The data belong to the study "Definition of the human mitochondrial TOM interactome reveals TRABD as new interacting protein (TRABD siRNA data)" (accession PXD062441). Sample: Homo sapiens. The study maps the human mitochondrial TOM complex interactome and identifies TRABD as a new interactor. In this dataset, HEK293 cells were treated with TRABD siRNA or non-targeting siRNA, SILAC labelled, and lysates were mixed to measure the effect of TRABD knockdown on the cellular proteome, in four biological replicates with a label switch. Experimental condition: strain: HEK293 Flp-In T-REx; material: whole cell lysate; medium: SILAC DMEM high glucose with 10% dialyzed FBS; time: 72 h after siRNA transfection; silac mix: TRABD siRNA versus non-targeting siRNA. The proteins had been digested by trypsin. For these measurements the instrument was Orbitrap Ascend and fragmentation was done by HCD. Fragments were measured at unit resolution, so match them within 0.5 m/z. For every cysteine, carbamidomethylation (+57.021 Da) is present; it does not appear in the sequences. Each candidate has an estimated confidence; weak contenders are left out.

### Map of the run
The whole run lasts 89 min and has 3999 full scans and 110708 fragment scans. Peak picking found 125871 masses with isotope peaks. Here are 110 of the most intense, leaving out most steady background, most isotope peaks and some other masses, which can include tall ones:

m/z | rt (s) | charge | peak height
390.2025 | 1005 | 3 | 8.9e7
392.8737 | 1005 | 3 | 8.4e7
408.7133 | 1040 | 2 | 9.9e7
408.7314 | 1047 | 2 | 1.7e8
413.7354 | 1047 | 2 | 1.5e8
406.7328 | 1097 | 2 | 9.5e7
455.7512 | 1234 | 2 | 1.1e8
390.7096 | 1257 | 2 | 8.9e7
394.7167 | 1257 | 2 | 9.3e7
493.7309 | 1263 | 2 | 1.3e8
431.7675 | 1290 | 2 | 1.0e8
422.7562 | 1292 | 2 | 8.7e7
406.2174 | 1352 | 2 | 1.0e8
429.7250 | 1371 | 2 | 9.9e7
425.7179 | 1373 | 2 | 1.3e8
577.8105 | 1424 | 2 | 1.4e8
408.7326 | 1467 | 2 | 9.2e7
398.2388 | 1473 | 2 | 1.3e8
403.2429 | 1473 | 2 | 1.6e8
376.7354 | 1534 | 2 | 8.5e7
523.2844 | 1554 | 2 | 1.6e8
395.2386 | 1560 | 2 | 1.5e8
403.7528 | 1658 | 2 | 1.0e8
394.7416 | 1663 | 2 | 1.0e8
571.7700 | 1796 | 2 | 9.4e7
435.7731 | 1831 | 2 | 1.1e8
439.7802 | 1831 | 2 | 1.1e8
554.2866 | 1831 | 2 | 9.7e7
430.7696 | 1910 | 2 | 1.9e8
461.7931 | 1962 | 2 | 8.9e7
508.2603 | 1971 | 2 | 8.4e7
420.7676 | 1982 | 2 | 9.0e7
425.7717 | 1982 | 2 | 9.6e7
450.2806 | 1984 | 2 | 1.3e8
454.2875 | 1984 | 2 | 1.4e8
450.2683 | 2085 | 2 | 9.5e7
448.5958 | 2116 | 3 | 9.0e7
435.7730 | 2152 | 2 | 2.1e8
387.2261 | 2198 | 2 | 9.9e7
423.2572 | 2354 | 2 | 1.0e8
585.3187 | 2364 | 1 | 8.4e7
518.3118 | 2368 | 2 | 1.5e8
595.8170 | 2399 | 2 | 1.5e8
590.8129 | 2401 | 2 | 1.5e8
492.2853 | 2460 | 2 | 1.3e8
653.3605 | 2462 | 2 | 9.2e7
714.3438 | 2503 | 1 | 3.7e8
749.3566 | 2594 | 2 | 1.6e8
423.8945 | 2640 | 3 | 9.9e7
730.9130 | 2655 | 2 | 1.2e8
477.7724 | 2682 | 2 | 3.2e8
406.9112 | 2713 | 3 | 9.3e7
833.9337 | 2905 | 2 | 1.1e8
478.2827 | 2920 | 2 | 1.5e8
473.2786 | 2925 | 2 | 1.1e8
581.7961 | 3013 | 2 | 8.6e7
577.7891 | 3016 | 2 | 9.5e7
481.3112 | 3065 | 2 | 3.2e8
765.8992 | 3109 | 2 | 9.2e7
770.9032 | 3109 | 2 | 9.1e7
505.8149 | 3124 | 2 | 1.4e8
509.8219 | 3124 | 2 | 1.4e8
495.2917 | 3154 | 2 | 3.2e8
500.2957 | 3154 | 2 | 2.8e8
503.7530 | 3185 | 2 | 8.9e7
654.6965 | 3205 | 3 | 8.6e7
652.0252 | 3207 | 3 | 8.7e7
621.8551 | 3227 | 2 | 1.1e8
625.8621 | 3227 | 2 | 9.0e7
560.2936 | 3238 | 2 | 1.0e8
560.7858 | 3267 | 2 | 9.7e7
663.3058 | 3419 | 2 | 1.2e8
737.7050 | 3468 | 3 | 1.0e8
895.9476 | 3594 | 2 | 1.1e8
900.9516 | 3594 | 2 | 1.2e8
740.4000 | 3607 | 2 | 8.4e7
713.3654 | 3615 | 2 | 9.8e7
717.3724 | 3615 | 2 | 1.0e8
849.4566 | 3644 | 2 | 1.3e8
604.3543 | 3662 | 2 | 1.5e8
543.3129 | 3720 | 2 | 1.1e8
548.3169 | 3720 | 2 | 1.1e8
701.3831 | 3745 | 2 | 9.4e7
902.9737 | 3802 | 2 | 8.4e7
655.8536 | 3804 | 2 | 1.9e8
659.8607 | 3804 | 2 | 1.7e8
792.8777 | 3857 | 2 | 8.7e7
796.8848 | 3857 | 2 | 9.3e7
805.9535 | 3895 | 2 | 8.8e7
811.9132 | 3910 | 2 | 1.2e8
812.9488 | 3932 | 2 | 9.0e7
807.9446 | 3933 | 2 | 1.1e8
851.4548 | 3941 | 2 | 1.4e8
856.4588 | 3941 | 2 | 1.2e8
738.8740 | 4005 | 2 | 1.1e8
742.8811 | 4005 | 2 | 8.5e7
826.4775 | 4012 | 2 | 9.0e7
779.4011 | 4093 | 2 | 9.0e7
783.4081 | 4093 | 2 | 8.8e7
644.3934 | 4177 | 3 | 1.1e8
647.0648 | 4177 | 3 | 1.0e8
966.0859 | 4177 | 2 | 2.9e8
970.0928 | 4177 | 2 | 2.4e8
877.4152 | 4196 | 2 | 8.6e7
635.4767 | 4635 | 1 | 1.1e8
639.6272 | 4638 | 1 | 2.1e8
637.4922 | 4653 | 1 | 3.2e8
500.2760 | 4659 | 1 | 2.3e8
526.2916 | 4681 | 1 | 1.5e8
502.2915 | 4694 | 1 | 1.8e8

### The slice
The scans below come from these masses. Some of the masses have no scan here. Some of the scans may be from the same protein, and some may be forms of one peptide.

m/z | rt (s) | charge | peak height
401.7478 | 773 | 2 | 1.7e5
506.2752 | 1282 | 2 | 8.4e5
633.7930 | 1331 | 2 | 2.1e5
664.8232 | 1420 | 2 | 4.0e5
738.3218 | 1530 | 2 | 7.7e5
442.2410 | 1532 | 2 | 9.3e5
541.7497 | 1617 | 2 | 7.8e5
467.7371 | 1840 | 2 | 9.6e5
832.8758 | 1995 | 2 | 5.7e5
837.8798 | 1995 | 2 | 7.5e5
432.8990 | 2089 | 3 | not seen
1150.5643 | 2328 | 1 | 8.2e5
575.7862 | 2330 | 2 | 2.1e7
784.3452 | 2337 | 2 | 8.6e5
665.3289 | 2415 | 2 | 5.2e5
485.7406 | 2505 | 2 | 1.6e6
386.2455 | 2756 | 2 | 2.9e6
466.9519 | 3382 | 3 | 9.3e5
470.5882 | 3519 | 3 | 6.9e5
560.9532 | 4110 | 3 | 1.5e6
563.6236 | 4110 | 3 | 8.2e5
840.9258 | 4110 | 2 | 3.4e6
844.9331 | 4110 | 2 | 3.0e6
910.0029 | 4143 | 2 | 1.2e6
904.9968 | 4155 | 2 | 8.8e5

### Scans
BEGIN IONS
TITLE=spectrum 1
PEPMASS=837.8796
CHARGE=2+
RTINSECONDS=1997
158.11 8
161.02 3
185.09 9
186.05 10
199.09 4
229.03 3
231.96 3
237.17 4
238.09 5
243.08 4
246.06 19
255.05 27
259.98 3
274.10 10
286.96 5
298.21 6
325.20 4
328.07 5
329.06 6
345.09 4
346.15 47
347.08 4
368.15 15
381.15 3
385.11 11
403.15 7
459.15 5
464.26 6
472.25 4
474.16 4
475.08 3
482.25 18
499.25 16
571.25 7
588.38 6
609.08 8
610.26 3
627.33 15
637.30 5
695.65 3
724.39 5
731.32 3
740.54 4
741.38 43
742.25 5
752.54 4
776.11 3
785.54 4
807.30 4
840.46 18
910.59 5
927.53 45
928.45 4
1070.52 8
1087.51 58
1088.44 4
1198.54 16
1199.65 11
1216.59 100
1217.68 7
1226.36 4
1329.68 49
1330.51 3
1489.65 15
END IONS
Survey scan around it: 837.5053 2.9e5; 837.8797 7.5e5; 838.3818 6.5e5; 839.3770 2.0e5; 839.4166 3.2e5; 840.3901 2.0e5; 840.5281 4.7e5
Fragment annotation: {"y1": 185.09, "y2": 298.21, "y3": 385.11, "y4": 499.25, "y5": 627.33, "y6": 741.38, "y7": 840.46, "y8": 927.53, "y8(2+)": 464.26, "y9": 1087.51, "y10": 1216.59, "y11": 1329.68, "y12": 1489.65, "b2": 186.05, "b3": 346.15, "b4": 459.15, "b5": 588.38, "y3-NH3": 368.15, "y4-NH3": 482.25, "y6-NH3": 724.39, "y9-NH3": 1070.52, "y10-H2O": 1198.54, "b3-H2O": 328.07, "b3-NH3": 329.06, "b5-NH3": 571.25, "b6-NH3": 731.32, "a2": 158.11, "a7": 807.30, "y6+i": 742.25, "y8+i": 928.45, "y9+i": 1088.44, "y10-H2O+i": 1199.65, "y10+i": 1217.68, "y11+i": 1330.51}
Top candidate: NACIECSVNQNSIR(+10.01) - 0.99
From: Ataxin-10 (ATXN10, Q9UBB4)

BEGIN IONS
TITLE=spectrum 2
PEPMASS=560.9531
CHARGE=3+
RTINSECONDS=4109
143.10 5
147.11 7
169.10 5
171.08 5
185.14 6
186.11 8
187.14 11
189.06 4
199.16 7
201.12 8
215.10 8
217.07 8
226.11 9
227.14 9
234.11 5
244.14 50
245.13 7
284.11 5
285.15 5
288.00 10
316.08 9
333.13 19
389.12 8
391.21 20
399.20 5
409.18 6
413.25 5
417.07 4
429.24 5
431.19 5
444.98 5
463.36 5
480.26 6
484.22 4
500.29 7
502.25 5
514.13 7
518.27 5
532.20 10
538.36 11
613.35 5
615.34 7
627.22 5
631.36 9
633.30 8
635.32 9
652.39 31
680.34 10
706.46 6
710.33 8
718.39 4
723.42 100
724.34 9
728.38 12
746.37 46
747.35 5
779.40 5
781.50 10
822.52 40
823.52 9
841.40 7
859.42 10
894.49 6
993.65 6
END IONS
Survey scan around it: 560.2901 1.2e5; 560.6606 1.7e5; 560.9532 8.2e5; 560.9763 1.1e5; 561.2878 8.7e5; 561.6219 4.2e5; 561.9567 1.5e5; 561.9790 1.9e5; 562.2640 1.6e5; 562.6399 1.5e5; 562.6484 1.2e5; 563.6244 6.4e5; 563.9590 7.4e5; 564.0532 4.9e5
Fragment annotation: {"y1": 147.11, "y2": 244.14, "y3": 391.21, "y4": 538.36, "y5": 652.39, "y6": 723.42, "y7": 822.52, "b2": 215.10, "b4": 431.19, "b5": 502.25, "b6": 631.36, "b7": 746.37, "b8": 859.42, "y2-H2O": 226.11, "y5-NH3": 635.32, "y6-NH3": 706.46, "b3-H2O": 284.11, "b4-H2O": 413.25, "b6-H2O": 613.35, "b7-H2O": 728.38, "b8-H2O": 841.40, "b13-H2O(2+)": 710.33, "a2": 187.14, "y6+i": 724.34, "b7+i": 747.35, "y7+i": 823.52}
Top candidate: ITSEAEDLVANFFPK - 0.99
From: Proteasome activator complex subunit 3 (PSME3, P61289)

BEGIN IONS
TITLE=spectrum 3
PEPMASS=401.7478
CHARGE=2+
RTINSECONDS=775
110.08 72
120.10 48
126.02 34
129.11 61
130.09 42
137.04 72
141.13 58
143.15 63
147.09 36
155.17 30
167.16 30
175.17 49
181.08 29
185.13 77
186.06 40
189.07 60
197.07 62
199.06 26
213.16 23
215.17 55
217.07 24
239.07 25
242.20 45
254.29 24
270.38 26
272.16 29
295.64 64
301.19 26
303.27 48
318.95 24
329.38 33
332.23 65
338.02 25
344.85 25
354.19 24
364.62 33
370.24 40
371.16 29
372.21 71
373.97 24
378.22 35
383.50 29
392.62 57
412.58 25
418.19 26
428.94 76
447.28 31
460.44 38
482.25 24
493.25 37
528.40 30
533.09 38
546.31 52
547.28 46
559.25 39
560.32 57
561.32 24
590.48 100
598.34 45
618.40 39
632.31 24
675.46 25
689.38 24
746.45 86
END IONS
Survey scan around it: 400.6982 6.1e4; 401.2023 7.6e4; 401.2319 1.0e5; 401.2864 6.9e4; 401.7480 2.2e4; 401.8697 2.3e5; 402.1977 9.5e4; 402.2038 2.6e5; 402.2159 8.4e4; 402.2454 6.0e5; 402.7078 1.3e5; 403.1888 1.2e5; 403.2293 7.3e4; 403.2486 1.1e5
Fragment annotation: {"y3": 378.22, "y4": 493.25, "y5": 590.48, "y5(2+)": 295.64, "b2": 213.16, "b5": 482.25, "b6": 618.40, "y1-H2O": 167.16, "y2-H2O": 303.27, "y1 or a2": 185.13, "prec-H2O(2+)": 392.62}
Top candidate: VLPDGK(+8.01)R(+10.01) - 0.70; another sequence or form - 0.30
From: Angio-associated migratory cell protein (AAMP, Q13685), if the peptide is right

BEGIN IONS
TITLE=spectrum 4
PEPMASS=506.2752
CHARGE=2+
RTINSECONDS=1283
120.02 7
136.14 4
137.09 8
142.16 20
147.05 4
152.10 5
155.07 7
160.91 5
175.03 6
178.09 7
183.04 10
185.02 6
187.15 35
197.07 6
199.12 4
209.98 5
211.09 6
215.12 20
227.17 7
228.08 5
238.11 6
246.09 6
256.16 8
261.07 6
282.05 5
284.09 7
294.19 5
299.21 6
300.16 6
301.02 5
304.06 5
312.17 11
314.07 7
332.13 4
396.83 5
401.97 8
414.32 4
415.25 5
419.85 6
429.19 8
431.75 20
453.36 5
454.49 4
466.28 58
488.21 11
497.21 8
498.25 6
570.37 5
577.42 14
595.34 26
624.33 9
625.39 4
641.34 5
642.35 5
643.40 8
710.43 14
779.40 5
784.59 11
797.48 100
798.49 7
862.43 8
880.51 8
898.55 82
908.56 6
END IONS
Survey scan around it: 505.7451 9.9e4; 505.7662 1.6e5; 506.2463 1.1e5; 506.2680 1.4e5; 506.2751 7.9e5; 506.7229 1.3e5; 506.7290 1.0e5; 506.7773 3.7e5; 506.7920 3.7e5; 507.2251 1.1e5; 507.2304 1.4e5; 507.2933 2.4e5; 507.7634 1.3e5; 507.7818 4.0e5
Fragment annotation: {"y1": 155.07, "y2": 256.16, "y4": 466.28, "y5": 595.34, "y6": 710.43, "y7": 797.48, "y8": 898.55, "b2": 215.12, "b6": 643.40, "y1-H2O": 137.09, "y2-H2O": 238.11, "y5-H2O": 577.42, "y7-H2O": 779.40, "y8-H2O": 880.51, "b2-H2O": 197.07, "b3-H2O": 284.09, "a2": 187.15, "prec-H2O(2+)": 497.21, "y7+i": 798.49}
Top candidate: ITSDEPLTK(+8.01) - 0.99
From: Ataxin-10 (ATXN10, Q9UBB4)

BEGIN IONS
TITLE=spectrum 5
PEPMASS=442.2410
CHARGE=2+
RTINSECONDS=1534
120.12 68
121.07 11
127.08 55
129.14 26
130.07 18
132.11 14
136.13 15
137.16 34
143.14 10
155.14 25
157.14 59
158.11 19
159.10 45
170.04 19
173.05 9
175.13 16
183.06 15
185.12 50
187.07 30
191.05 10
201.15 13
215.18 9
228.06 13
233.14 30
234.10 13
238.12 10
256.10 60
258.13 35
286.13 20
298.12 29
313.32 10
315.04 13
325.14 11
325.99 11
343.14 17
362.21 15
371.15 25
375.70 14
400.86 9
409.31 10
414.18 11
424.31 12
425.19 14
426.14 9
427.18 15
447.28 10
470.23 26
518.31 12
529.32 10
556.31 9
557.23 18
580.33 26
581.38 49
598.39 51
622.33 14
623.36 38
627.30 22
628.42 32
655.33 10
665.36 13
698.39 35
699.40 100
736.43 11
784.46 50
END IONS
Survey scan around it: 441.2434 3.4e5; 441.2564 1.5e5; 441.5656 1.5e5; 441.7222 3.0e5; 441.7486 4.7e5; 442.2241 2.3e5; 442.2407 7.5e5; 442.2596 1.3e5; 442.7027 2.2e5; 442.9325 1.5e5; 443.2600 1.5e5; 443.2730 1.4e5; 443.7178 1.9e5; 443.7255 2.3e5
Fragment annotation: {"y1": 155.14, "y2": 256.10, "y3": 371.15, "y4": 470.23, "y5": 598.39, "y6": 784.46, "b2": 286.13, "b3": 414.18, "b5": 628.42, "y1-H2O": 137.16, "y2-H2O": 238.12, "y5-H2O": 580.33, "a2": 258.13, "immonium W": 159.10}
Top candidate: VWQVDTK(+8.01) - 0.99
From: Angio-associated migratory cell protein (AAMP, Q13685)

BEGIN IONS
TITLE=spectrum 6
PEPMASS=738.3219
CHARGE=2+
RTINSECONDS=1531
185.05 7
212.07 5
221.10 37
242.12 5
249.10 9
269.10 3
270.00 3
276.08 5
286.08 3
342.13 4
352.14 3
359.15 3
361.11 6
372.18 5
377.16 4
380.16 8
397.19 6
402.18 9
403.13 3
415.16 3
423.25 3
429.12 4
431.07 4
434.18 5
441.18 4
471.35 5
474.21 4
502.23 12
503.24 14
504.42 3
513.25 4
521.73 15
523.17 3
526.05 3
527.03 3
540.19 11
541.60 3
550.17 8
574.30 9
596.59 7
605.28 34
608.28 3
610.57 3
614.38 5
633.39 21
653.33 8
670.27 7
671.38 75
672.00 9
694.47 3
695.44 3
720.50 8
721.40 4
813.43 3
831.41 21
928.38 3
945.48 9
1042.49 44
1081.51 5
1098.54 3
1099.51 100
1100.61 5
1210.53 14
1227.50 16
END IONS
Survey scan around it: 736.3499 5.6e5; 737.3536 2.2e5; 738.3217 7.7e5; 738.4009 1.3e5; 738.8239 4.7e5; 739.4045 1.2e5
Fragment annotation: {"y1": 185.05, "y2": 242.12, "y3": 402.18, "y4": 503.24, "y5": 574.30, "y6": 671.38, "y7": 831.41, "y8": 945.48, "y9": 1042.49, "y9(2+)": 521.73, "y10": 1099.51, "y11": 1227.50, "y11(2+)": 614.38, "b2": 249.10, "b3": 377.16, "b4": 434.18, "y6-H2O": 653.33, "y7-H2O": 813.43, "y8-NH3": 928.38, "y10-H2O": 1081.51, "y11-NH3": 1210.53, "y11-H2O(2+)": 605.28, "b3-H2O": 359.15, "b5-H2O": 513.25, "a2": 221.10, "y3+i": 403.13, "y4+i": 504.42, "y10+i": 1100.61}
Top candidate: TFQGPNCPATCGR(+10.01) - 0.99
From: Angio-associated migratory cell protein (AAMP, Q13685)

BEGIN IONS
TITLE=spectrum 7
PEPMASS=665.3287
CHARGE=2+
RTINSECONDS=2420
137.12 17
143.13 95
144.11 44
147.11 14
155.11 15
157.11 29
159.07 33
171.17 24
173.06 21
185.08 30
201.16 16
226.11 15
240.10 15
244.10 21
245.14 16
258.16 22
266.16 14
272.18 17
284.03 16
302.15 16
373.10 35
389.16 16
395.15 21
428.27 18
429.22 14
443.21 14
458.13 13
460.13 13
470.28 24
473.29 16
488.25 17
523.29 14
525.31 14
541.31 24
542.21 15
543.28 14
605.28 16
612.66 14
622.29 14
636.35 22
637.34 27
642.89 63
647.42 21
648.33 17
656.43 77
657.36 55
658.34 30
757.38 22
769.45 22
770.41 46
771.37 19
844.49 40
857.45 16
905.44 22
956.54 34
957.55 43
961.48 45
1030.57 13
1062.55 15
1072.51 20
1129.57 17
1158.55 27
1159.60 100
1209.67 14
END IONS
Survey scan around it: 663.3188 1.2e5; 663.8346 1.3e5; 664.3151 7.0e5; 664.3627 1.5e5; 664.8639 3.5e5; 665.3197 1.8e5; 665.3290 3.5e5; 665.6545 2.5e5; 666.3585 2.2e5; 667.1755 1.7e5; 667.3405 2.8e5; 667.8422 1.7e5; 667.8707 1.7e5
Fragment annotation: {"y1": 155.11, "y2": 302.15, "y4": 473.29, "y7": 757.38, "y8": 844.49, "y9": 957.55, "y10": 1072.51, "y11": 1129.57, "b2": 201.16, "b3": 258.16, "b4": 373.10, "b9": 857.45, "y1-H2O": 137.12, "b3-H2O": 240.10, "b12-NH3": 1158.55, "a2": 173.06, "a5": 458.13, "prec-H2O(2+)": 656.43}
Top candidate: AEGDISNVANGFK(+8.01) - 0.99
From: Ataxin-10 (ATXN10, Q9UBB4)

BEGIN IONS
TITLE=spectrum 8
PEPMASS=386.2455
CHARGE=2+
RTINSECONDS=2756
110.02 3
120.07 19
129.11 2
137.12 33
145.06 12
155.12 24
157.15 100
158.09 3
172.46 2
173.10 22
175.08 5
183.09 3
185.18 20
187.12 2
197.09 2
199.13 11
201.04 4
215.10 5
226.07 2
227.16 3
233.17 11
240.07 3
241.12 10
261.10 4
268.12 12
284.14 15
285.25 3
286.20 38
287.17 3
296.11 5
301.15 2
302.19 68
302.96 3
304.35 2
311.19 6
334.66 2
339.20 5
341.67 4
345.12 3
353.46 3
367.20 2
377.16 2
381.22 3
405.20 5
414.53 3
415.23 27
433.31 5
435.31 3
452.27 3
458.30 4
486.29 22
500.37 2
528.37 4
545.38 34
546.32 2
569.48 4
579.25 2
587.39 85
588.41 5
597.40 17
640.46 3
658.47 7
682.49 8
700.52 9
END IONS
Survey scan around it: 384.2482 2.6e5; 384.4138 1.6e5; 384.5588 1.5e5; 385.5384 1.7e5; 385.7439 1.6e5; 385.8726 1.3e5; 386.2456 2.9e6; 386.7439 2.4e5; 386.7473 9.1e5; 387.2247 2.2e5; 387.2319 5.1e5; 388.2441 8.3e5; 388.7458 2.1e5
Fragment annotation: {"y1": 155.12, "y2": 302.19, "y3": 415.23, "y4": 486.29, "y5": 587.39, "y6": 700.52, "b2": 185.18, "b3": 286.20, "y1-H2O": 137.12, "y2-H2O": 284.14, "y6-H2O": 682.49, "b3-H2O": 268.12, "b4-H2O": 339.20, "b5-H2O": 452.27, "a2": 157.15, "immonium F": 120.07, "y5+i": 588.41}
Top candidate: ALTALFK(+8.01) - 0.99
From: Ataxin-10 (ATXN10, Q9UBB4)

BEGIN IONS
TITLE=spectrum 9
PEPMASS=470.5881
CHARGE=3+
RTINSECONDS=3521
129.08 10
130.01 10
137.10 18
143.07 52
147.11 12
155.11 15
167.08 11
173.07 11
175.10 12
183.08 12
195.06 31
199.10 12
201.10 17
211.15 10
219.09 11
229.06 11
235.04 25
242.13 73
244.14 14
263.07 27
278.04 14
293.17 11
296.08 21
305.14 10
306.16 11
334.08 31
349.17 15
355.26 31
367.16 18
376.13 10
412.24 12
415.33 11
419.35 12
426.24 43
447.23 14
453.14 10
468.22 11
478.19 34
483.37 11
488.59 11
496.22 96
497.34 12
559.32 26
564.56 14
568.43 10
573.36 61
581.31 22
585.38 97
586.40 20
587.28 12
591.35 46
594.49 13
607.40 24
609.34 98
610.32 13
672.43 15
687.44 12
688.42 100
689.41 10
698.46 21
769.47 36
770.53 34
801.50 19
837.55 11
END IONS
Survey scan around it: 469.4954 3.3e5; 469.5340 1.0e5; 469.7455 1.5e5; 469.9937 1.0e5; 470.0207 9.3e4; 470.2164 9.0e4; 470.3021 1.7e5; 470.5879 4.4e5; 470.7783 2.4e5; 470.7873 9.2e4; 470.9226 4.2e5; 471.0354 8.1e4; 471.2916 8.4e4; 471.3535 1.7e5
Fragment annotation: {"y1": 155.11, "y2": 242.13, "y3": 355.26, "y4": 426.24, "y5": 573.36, "y6": 688.42, "y7": 801.50, "b2": 195.06, "b4": 367.16, "b5": 496.22, "b6": 609.34, "b6(2+)": 305.14, "b8(2+)": 419.35, "y1-H2O": 137.10, "b4-H2O": 349.17, "b5-H2O": 478.19, "a2": 167.08, "a5": 468.22, "b5+i": 497.34, "b6+i": 610.32, "y6+i": 689.41}
Top candidate: GHTAEILDFALSK(+8.01) - 0.99
From: Angio-associated migratory cell protein (AAMP, Q13685)

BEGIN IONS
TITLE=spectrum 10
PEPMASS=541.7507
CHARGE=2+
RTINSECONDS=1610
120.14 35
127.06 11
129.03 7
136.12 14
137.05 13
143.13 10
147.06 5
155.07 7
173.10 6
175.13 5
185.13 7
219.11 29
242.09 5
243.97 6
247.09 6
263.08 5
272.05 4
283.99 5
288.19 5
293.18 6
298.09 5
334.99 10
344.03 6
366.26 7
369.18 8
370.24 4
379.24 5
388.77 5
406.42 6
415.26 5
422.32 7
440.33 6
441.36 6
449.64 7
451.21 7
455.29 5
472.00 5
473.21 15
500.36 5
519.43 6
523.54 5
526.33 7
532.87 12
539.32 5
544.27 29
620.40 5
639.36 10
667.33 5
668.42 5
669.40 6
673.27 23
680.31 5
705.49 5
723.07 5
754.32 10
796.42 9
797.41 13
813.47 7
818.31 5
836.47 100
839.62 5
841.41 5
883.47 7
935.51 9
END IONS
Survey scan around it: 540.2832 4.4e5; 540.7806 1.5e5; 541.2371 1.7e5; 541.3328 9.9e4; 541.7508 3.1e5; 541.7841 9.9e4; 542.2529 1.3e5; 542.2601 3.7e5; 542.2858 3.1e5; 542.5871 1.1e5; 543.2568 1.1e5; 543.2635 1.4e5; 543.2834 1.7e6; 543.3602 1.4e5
Fragment annotation: {"y1": 185.13, "y4": 473.21, "y5": 544.27, "y6": 673.27, "y7": 836.47, "y8": 935.51, "b2": 247.09, "b4": 539.32, "y7-H2O": 818.31, "a2": 219.11, "prec-H2O(2+)": 532.87, "immonium Y": 136.12}
Top candidate: FVYEACGAR(+10.01) - 0.99
From: DDB1- and CUL4-associated factor 8 (DCAF8, Q5TAQ9) (or a close relative)

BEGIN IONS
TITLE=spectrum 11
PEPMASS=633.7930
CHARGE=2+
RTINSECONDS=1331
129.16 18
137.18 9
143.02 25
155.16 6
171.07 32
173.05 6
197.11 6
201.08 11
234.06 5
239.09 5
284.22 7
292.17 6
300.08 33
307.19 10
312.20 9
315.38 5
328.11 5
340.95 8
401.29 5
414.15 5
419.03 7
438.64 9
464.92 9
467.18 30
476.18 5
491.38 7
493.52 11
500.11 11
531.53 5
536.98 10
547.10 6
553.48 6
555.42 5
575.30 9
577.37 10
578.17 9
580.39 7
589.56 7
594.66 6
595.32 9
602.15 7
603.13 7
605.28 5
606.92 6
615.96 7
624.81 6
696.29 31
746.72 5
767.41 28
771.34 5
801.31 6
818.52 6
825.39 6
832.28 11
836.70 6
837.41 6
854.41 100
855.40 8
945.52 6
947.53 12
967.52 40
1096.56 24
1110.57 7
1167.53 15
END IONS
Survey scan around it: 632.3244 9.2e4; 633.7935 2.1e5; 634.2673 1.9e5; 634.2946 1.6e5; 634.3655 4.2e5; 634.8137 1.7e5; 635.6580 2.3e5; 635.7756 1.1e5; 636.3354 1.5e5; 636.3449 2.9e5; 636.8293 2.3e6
Fragment annotation: {"y2": 307.19, "y3": 467.18, "y4": 595.32, "y5": 696.29, "y6": 767.41, "y7": 854.41, "y8": 967.52, "y9": 1096.56, "y10": 1167.53, "b2": 171.07, "b3": 300.08, "b5": 500.11, "y1-H2O": 129.16, "y4-H2O": 577.37, "y7-NH3": 837.41, "y10-H2O(2+)": 575.30, "a2": 143.02, "prec-H2O(2+)": 624.81, "y7+i": 855.40}
Top candidate: VAELSATQCCK - 0.99
From: DDB1- and CUL4-associated factor 8 (DCAF8, Q5TAQ9)

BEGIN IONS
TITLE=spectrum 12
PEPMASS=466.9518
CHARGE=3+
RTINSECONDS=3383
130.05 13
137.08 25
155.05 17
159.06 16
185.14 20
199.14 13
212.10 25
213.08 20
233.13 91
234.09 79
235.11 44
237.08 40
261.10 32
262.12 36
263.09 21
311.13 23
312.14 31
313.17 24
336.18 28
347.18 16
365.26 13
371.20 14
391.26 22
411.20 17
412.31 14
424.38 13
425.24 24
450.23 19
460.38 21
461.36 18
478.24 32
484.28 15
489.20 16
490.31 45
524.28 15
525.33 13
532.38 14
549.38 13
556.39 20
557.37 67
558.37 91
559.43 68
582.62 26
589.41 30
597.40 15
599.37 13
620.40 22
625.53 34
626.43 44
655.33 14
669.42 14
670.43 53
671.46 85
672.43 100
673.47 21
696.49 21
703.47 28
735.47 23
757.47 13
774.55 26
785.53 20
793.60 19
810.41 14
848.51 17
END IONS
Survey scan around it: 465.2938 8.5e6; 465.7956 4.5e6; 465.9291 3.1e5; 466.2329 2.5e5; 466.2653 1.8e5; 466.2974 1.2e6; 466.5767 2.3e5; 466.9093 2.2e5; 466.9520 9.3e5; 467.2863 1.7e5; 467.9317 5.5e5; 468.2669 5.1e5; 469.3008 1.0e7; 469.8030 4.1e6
Fragment annotation: {"y1": 155.05, "y3": 391.26, "y4": 490.31, "y5": 589.41, "y6": 703.47, "y7": 774.55, "b3": 365.26, "b4": 478.24, "b5": 625.53, "b6": 696.49, "b7": 810.41, "b3-H2O": 347.18, "b4-H2O": 460.38}
Top candidate: K(+8.01)LDLFANVVHVK(+8.01) - 0.99
From: Isocitrate dehydrogenase [NAD] subunit beta, mitochondrial (IDH3B, O43837)

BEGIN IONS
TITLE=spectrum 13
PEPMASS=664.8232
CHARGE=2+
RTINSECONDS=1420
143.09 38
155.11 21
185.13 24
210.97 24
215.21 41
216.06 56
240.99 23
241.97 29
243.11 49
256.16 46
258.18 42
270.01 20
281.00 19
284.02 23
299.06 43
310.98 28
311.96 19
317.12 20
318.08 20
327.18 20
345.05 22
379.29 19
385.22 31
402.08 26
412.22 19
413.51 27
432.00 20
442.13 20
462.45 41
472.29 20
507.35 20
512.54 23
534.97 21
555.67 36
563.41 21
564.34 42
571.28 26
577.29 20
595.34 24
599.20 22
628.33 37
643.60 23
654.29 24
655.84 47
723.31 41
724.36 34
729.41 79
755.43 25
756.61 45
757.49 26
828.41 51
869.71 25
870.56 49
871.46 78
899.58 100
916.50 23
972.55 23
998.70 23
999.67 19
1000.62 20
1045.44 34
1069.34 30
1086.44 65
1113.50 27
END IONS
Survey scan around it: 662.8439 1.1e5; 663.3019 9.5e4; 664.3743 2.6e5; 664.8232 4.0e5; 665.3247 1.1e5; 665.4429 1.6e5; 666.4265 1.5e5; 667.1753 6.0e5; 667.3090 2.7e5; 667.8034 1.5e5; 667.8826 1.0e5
Fragment annotation: {"y1": 155.11, "y3": 385.22, "y5": 571.28, "y6": 628.33, "y7": 729.41, "y8": 828.41, "y9": 899.58, "y11": 1113.50, "b2": 216.06, "b3": 317.12, "b4-H2O": 412.22, "a10": 916.50, "prec-H2O(2+)": 655.84}
Top candidate: TNTLAVTGGEDDK(+8.01) - 0.99
From: Angio-associated migratory cell protein (AAMP, Q13685)

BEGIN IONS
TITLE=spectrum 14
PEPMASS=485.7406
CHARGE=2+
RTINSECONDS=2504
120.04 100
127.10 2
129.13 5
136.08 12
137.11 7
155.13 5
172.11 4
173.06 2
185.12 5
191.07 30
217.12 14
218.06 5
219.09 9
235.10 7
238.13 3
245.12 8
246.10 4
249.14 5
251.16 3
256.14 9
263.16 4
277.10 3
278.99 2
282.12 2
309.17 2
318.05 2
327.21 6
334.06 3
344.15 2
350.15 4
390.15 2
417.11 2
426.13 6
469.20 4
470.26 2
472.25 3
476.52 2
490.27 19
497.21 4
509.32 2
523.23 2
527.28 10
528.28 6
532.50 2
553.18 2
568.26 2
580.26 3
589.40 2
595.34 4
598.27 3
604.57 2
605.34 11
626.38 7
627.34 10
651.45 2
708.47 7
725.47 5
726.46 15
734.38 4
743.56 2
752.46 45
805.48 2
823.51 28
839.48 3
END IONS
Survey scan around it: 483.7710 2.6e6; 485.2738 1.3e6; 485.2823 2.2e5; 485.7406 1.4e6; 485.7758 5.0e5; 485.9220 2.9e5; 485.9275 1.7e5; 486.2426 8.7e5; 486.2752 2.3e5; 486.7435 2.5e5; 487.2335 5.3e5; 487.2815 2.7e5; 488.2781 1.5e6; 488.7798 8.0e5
Fragment annotation: {"y1": 155.13, "y2": 256.14, "y3": 327.21, "y4": 490.27, "y5": 605.34, "y6": 752.46, "y7": 823.51, "b2": 219.09, "y2-H2O": 238.13, "y4-H2O": 472.25, "y6-H2O": 734.38, "y7-H2O": 805.48, "a2": 191.07, "immonium Y": 136.08}
Top candidate: FAFDYATK(+8.01) - 0.99
From: Isocitrate dehydrogenase [NAD] subunit beta, mitochondrial (IDH3B, O43837)

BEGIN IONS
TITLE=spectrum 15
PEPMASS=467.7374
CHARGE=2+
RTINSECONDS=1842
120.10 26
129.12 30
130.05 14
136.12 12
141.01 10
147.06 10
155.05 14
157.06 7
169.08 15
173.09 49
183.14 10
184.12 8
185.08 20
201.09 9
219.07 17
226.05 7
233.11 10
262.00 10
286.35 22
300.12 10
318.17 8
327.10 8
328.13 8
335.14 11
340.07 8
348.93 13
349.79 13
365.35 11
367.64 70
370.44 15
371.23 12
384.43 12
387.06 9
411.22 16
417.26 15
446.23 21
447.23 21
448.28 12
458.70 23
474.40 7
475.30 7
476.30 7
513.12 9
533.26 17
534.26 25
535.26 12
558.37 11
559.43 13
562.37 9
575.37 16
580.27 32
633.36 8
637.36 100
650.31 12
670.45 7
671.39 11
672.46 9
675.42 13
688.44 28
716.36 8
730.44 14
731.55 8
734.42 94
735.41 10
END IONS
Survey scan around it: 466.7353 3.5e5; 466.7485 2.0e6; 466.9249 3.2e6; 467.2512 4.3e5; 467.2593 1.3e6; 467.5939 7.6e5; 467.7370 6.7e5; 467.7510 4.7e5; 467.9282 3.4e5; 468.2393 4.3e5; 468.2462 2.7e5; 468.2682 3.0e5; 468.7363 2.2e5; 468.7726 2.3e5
Fragment annotation: {"y1": 185.08, "y2": 286.35, "y3": 417.26, "y4": 580.27, "y5": 637.36, "y6": 734.42, "y6(2+)": 367.64, "b2": 201.09, "y6-H2O": 716.36, "b2-H2O": 183.14, "a2": 173.09, "prec-H2O(2+)": 458.70, "immonium Y": 136.12, "y6+i": 735.41}
Top candidate: SLPGYMTR(+10.01) - 0.99
From: Isocitrate dehydrogenase [NAD] subunit beta, mitochondrial (IDH3B, O43837)

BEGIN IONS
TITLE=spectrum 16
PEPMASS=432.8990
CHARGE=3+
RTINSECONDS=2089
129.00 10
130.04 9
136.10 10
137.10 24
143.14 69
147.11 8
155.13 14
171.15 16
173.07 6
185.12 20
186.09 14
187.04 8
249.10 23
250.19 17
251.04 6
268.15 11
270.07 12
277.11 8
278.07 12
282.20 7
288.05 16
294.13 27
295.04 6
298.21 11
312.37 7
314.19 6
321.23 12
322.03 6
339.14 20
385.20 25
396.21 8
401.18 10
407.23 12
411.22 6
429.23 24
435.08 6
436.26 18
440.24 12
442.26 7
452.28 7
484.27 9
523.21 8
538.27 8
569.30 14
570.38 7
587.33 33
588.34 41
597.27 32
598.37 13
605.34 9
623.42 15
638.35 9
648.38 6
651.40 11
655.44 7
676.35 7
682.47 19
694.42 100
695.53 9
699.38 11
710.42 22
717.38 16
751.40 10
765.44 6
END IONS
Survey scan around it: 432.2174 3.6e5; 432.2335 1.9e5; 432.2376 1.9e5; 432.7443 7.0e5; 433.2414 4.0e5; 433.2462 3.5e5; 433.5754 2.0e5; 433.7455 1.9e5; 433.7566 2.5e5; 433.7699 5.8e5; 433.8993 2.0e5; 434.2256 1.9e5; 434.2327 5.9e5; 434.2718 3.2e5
Fragment annotation: {"y1": 185.12, "y2": 298.21, "y3": 385.20, "y4": 484.27, "y6": 655.44, "y8(2+)": 452.28, "b6": 699.38, "b7(2+)": 407.23, "b4-H2O": 523.21}
Top candidate: K(+8.01)CPFTGNVSIR(+10.01) - 0.90
From: Small ribosomal subunit protein uS17 (RPS11, P62280)

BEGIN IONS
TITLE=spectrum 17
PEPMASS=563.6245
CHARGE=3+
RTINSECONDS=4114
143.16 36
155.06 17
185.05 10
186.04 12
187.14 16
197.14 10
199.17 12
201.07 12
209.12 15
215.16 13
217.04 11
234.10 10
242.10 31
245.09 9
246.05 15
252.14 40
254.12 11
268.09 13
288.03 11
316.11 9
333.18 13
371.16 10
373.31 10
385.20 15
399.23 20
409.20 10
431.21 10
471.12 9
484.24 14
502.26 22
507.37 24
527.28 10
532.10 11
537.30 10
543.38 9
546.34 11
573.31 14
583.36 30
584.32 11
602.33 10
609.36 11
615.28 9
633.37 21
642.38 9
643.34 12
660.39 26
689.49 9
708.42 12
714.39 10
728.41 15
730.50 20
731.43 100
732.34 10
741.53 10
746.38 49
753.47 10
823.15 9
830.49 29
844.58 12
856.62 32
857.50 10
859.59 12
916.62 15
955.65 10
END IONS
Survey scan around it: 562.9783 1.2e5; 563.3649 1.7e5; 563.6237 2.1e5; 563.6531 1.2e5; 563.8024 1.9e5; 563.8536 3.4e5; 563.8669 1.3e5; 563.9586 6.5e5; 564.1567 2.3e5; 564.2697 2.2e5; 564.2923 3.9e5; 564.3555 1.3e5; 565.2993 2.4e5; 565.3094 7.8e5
Compared with scan 2, this peptide measures about 8.01 Da heavier. Shared peaks include scan 2's b2, b4, b5 and b7. Shifted by that mass: that scan's y1 to 155.06, y2 to 252.14, y3 to 399.23, y4 to 546.34, y5 to 660.39.
Fragment annotation: {"y1": 155.06, "y2": 252.14, "y3": 399.23, "y4": 546.34, "y5": 660.39, "y6": 731.43, "y7": 830.49, "b2": 215.16, "b4": 431.21, "b5": 502.26, "b7": 746.38, "y5-H2O": 642.38, "y5-NH3": 643.34, "y6-NH3": 714.39, "b2-H2O": 197.14, "b5-H2O": 484.24, "a2": 187.14, "y6+i": 732.34}
Top candidate: ITSEAEDLVANFFPK(+8.01) - 0.99
From: Proteasome activator complex subunit 3 (PSME3, P61289)

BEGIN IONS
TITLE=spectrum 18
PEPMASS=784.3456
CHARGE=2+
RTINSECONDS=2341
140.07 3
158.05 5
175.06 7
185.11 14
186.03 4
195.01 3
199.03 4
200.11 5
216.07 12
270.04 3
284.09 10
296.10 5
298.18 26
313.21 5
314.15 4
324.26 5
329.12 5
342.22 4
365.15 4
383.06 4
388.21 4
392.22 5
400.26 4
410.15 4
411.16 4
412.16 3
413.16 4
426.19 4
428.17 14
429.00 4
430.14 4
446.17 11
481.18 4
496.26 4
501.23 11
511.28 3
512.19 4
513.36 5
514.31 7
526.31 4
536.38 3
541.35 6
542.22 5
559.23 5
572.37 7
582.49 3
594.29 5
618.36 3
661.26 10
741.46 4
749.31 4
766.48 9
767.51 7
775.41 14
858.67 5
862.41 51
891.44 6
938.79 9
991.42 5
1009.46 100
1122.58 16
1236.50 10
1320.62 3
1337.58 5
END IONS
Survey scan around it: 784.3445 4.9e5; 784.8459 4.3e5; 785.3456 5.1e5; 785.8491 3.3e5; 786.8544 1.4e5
Fragment annotation: {"y1": 185.11, "y2": 284.09, "y4": 501.23, "y5": 661.26, "y6(2+)": 388.21, "y7": 862.41, "y8": 1009.46, "y9": 1122.58, "y10": 1236.50, "y11": 1337.58, "b4": 446.17, "b5": 559.23, "y3-H2O": 426.19, "y8-H2O": 991.42, "y11-NH3": 1320.62, "b4-H2O": 428.17, "b5-H2O": 541.35, "b4-H2O+i": 429.00}
Top candidate: ETTNIFSNCGCVR(+10.01) - 0.99
From: Ataxin-10 (ATXN10, Q9UBB4)

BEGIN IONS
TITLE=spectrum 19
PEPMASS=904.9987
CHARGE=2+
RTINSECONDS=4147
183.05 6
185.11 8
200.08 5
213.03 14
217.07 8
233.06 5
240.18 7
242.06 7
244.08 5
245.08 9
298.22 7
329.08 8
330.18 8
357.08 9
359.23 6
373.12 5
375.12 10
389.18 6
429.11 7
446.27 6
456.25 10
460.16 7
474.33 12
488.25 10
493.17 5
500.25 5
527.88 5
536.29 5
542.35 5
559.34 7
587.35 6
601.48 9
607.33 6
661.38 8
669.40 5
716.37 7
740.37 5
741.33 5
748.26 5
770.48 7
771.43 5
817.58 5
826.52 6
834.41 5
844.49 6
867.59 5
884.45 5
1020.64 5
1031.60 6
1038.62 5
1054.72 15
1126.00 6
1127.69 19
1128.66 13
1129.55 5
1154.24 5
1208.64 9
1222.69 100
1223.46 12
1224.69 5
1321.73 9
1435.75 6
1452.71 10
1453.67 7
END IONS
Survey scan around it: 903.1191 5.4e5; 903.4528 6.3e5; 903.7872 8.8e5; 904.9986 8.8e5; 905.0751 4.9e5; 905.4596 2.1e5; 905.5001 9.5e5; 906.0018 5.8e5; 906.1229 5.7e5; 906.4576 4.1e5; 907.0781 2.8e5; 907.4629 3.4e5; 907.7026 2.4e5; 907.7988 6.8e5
Fragment annotation: {"y3": 359.23, "y5": 601.48, "y6": 716.37, "y7": 844.49, "y9": 1054.72, "y9(2+)": 527.88, "y11": 1222.69, "y12(2+)": 661.38, "y13": 1452.71, "b4": 357.08, "b6": 587.35, "b12": 1208.64, "y7-H2O": 826.52, "y13-NH3": 1435.75, "b2-H2O": 183.05, "b3-H2O": 240.18, "b9-H2O": 834.41, "a4": 329.08, "a5": 460.16, "a6": 559.34, "y4 or b5": 488.25, "y12 or b13": 1321.73, "y13+i": 1453.67}
Top candidate: LSGVMVPAPIQDLEALR - 0.99
From: Ataxin-10 (ATXN10, Q9UBB4)

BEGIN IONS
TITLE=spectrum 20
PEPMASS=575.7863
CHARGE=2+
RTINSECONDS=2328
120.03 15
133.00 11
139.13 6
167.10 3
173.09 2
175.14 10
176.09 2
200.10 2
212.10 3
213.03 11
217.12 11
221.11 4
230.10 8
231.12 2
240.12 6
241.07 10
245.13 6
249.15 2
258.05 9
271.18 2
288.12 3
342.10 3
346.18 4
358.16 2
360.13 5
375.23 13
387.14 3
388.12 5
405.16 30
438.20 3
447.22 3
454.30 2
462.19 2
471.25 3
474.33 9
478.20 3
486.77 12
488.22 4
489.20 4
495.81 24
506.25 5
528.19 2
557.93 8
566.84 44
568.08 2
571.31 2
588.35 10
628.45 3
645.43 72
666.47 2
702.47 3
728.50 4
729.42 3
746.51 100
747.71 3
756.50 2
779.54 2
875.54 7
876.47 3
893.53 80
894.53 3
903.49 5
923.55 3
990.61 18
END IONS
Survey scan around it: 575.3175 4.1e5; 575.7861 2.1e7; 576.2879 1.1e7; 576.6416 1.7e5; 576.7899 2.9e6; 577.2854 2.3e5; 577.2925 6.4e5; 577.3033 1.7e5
Fragment annotation: {"y1": 175.14, "y2": 288.12, "y3": 375.23, "y4": 474.33, "y5": 588.35, "y6": 645.43, "y7": 746.51, "y8": 893.53, "y8(2+)": 447.22, "y9": 990.61, "y9(2+)": 495.81, "b2": 258.05, "b3": 405.16, "b4": 506.25, "y2-NH3": 271.18, "y3-NH3": 358.16, "y5-NH3": 571.31, "y6-NH3": 628.45, "y7-H2O": 728.50, "y8-H2O": 875.54, "y9-H2O(2+)": 486.77, "b2-H2O": 240.12, "b2-NH3": 241.07, "b3-H2O": 387.14, "b4-H2O": 488.22, "a1": 133.00, "a2": 230.10, "a4": 478.20, "prec-H2O(2+)": 566.84, "immonium F": 120.03, "y8+i": 894.53}
Top candidate: CPFTGNVSIR - 0.99
From: Small ribosomal subunit protein uS17 (RPS11, P62280)

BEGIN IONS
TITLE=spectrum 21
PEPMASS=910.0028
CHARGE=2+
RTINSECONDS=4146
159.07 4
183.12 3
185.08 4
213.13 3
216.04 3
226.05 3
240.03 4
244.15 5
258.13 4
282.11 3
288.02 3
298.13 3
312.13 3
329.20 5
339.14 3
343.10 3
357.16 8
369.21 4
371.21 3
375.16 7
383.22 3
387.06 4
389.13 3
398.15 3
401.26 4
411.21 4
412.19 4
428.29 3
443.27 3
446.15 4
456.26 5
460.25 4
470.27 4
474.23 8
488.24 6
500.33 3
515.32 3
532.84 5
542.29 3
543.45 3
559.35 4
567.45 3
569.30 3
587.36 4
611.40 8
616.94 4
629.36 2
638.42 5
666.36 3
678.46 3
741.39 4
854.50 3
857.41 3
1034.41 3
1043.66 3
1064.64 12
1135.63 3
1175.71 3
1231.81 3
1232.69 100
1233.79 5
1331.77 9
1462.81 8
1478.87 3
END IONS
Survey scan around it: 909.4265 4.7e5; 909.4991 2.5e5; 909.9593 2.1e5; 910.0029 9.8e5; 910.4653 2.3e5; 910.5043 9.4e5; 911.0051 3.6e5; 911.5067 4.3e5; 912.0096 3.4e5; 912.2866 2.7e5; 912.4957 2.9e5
Compared with scan 19, this peptide measures about 10.01 Da heavier. Recurring here: scan 19's b4 and b6. Moved by the same mass, divided by the ion's charge: that scan's y3 to 369.21, y5 to 611.40, y7 to 854.50, y9 to 1064.64, y9(2+) to 532.84.
Fragment annotation: {"y1": 185.08, "y2": 298.13, "y3": 369.21, "y5": 611.40, "y7": 854.50, "y9": 1064.64, "y9(2+)": 532.84, "y10": 1135.63, "y11": 1232.69, "y11(2+)": 616.94, "y12": 1331.77, "y13": 1462.81, "b3": 258.13, "b4": 357.16, "b5": 488.24, "b6": 587.36, "b2-H2O": 183.12, "b4-H2O": 339.14, "b5-H2O": 470.27, "b6-H2O": 569.30, "a4": 329.20, "a5": 460.25, "a6": 559.35, "y11+i": 1233.79}
Top candidate: LSGVMVPAPIQDLEALR(+10.01) - 0.99
From: Ataxin-10 (ATXN10, Q9UBB4)

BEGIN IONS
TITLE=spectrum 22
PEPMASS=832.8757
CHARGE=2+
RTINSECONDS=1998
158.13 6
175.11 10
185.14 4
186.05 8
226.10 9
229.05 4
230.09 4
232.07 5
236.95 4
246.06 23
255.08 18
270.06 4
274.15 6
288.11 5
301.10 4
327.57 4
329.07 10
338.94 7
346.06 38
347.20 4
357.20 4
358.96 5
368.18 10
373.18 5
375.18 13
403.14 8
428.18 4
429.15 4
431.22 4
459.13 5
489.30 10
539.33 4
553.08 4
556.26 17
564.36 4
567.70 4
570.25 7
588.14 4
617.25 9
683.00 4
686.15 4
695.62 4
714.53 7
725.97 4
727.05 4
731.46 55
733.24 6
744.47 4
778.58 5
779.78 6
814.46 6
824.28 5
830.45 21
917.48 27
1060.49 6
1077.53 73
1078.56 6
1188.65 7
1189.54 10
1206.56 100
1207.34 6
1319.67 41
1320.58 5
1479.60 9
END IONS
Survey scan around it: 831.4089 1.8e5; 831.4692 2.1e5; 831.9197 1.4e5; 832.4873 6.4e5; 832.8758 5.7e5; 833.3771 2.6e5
Compared with scan 1, this peptide measures about 10.01 Da lighter. Recurring here: that scan's b2, b3, b4 and b5. Shifted by that mass: scan 1's y1 to 175.11, y2 to 288.11, y3 to 375.18, y4 to 489.30, y5 to 617.25.
Fragment annotation: {"y1": 175.11, "y2": 288.11, "y3": 375.18, "y4": 489.30, "y5": 617.25, "y6": 731.46, "y7": 830.45, "y8": 917.48, "y9": 1077.53, "y9(2+)": 539.33, "y10": 1206.56, "y11": 1319.67, "y12": 1479.60, "b2": 186.05, "b3": 346.06, "b4": 459.13, "b5": 588.14, "y3-H2O": 357.20, "y9-NH3": 1060.49, "y10-H2O": 1188.65, "y10-NH3": 1189.54, "b3-NH3": 329.07, "b5-H2O": 570.25, "a4": 431.22, "y9+i": 1078.56, "y11+i": 1320.58}
Top candidate: NACIECSVNQNSIR - 0.99
From: Ataxin-10 (ATXN10, Q9UBB4)

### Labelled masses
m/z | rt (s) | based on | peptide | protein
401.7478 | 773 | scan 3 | VLPDGK(+8.01)R(+10.01) (uncertain) | AAMP, if the peptide is right
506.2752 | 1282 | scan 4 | ITSDEPLTK(+8.01) | ATXN10
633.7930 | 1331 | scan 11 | VAELSATQCCK | DCAF8
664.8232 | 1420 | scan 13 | TNTLAVTGGEDDK(+8.01) | AAMP
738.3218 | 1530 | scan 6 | TFQGPNCPATCGR(+10.01) | AAMP
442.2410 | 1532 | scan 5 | VWQVDTK(+8.01) | AAMP
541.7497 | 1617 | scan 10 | FVYEACGAR(+10.01) | DCAF8 (or a close relative)
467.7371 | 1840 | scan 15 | SLPGYMTR(+10.01) | IDH3B
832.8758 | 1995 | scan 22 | NACIECSVNQNSIR | ATXN10
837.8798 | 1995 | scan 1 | NACIECSVNQNSIR(+10.01) | ATXN10
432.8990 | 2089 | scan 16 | K(+8.01)CPFTGNVSIR(+10.01) | RPS11
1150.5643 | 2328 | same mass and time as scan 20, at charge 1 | CPFTGNVSIR | RPS11
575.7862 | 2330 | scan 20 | CPFTGNVSIR | RPS11
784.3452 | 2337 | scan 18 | ETTNIFSNCGCVR(+10.01) | ATXN10
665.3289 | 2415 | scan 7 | AEGDISNVANGFK(+8.01) | ATXN10
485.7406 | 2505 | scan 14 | FAFDYATK(+8.01) | IDH3B
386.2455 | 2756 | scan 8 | ALTALFK(+8.01) | ATXN10
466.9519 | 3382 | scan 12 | K(+8.01)LDLFANVVHVK(+8.01) | IDH3B
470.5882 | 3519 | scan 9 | GHTAEILDFALSK(+8.01) | AAMP
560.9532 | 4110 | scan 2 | ITSEAEDLVANFFPK | PSME3
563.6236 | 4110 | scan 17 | ITSEAEDLVANFFPK(+8.01) | PSME3
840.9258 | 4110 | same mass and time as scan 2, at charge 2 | ITSEAEDLVANFFPK | PSME3
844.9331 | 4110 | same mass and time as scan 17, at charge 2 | ITSEAEDLVANFFPK(+8.01) | PSME3
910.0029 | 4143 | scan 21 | LSGVMVPAPIQDLEALR(+10.01) | ATXN10
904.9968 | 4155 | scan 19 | LSGVMVPAPIQDLEALR | ATXN10

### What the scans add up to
- Scans 1, 4, 7, 8, 18, 19, 21 and 22: 6 peptides of Ataxin-10 (ATXN10, Q9UBB4). These scans cover residues 11-34, 90-103, 254-262 and 346-371 of its 475 residues.
- Scans 5, 6, 9 and 13: 4 peptides of Angio-associated migratory cell protein (AAMP, Q13685). These scans cover residues 103-115, 160-166, 210-222 and 398-410 of its 434 residues. Scan 3 may belong here too.
- Scans 10 and 11: 2 peptides of DDB1- and CUL4-associated factor 8 (DCAF8, Q5TAQ9). These scans cover residues 169-177 and 264-274 of its 597 residues. 1 of the peptides could also come from a close relative.
- Scans 12, 14 and 15: 3 peptides of Isocitrate dehydrogenase [NAD] subunit beta, mitochondrial (IDH3B, O43837). These scans cover residues 135-154 and 200-207 of its 385 residues.
- Scans 16 and 20: 2 peptides of Small ribosomal subunit protein uS17 (RPS11, P62280). These scans cover residues 59-69 of its 158 residues.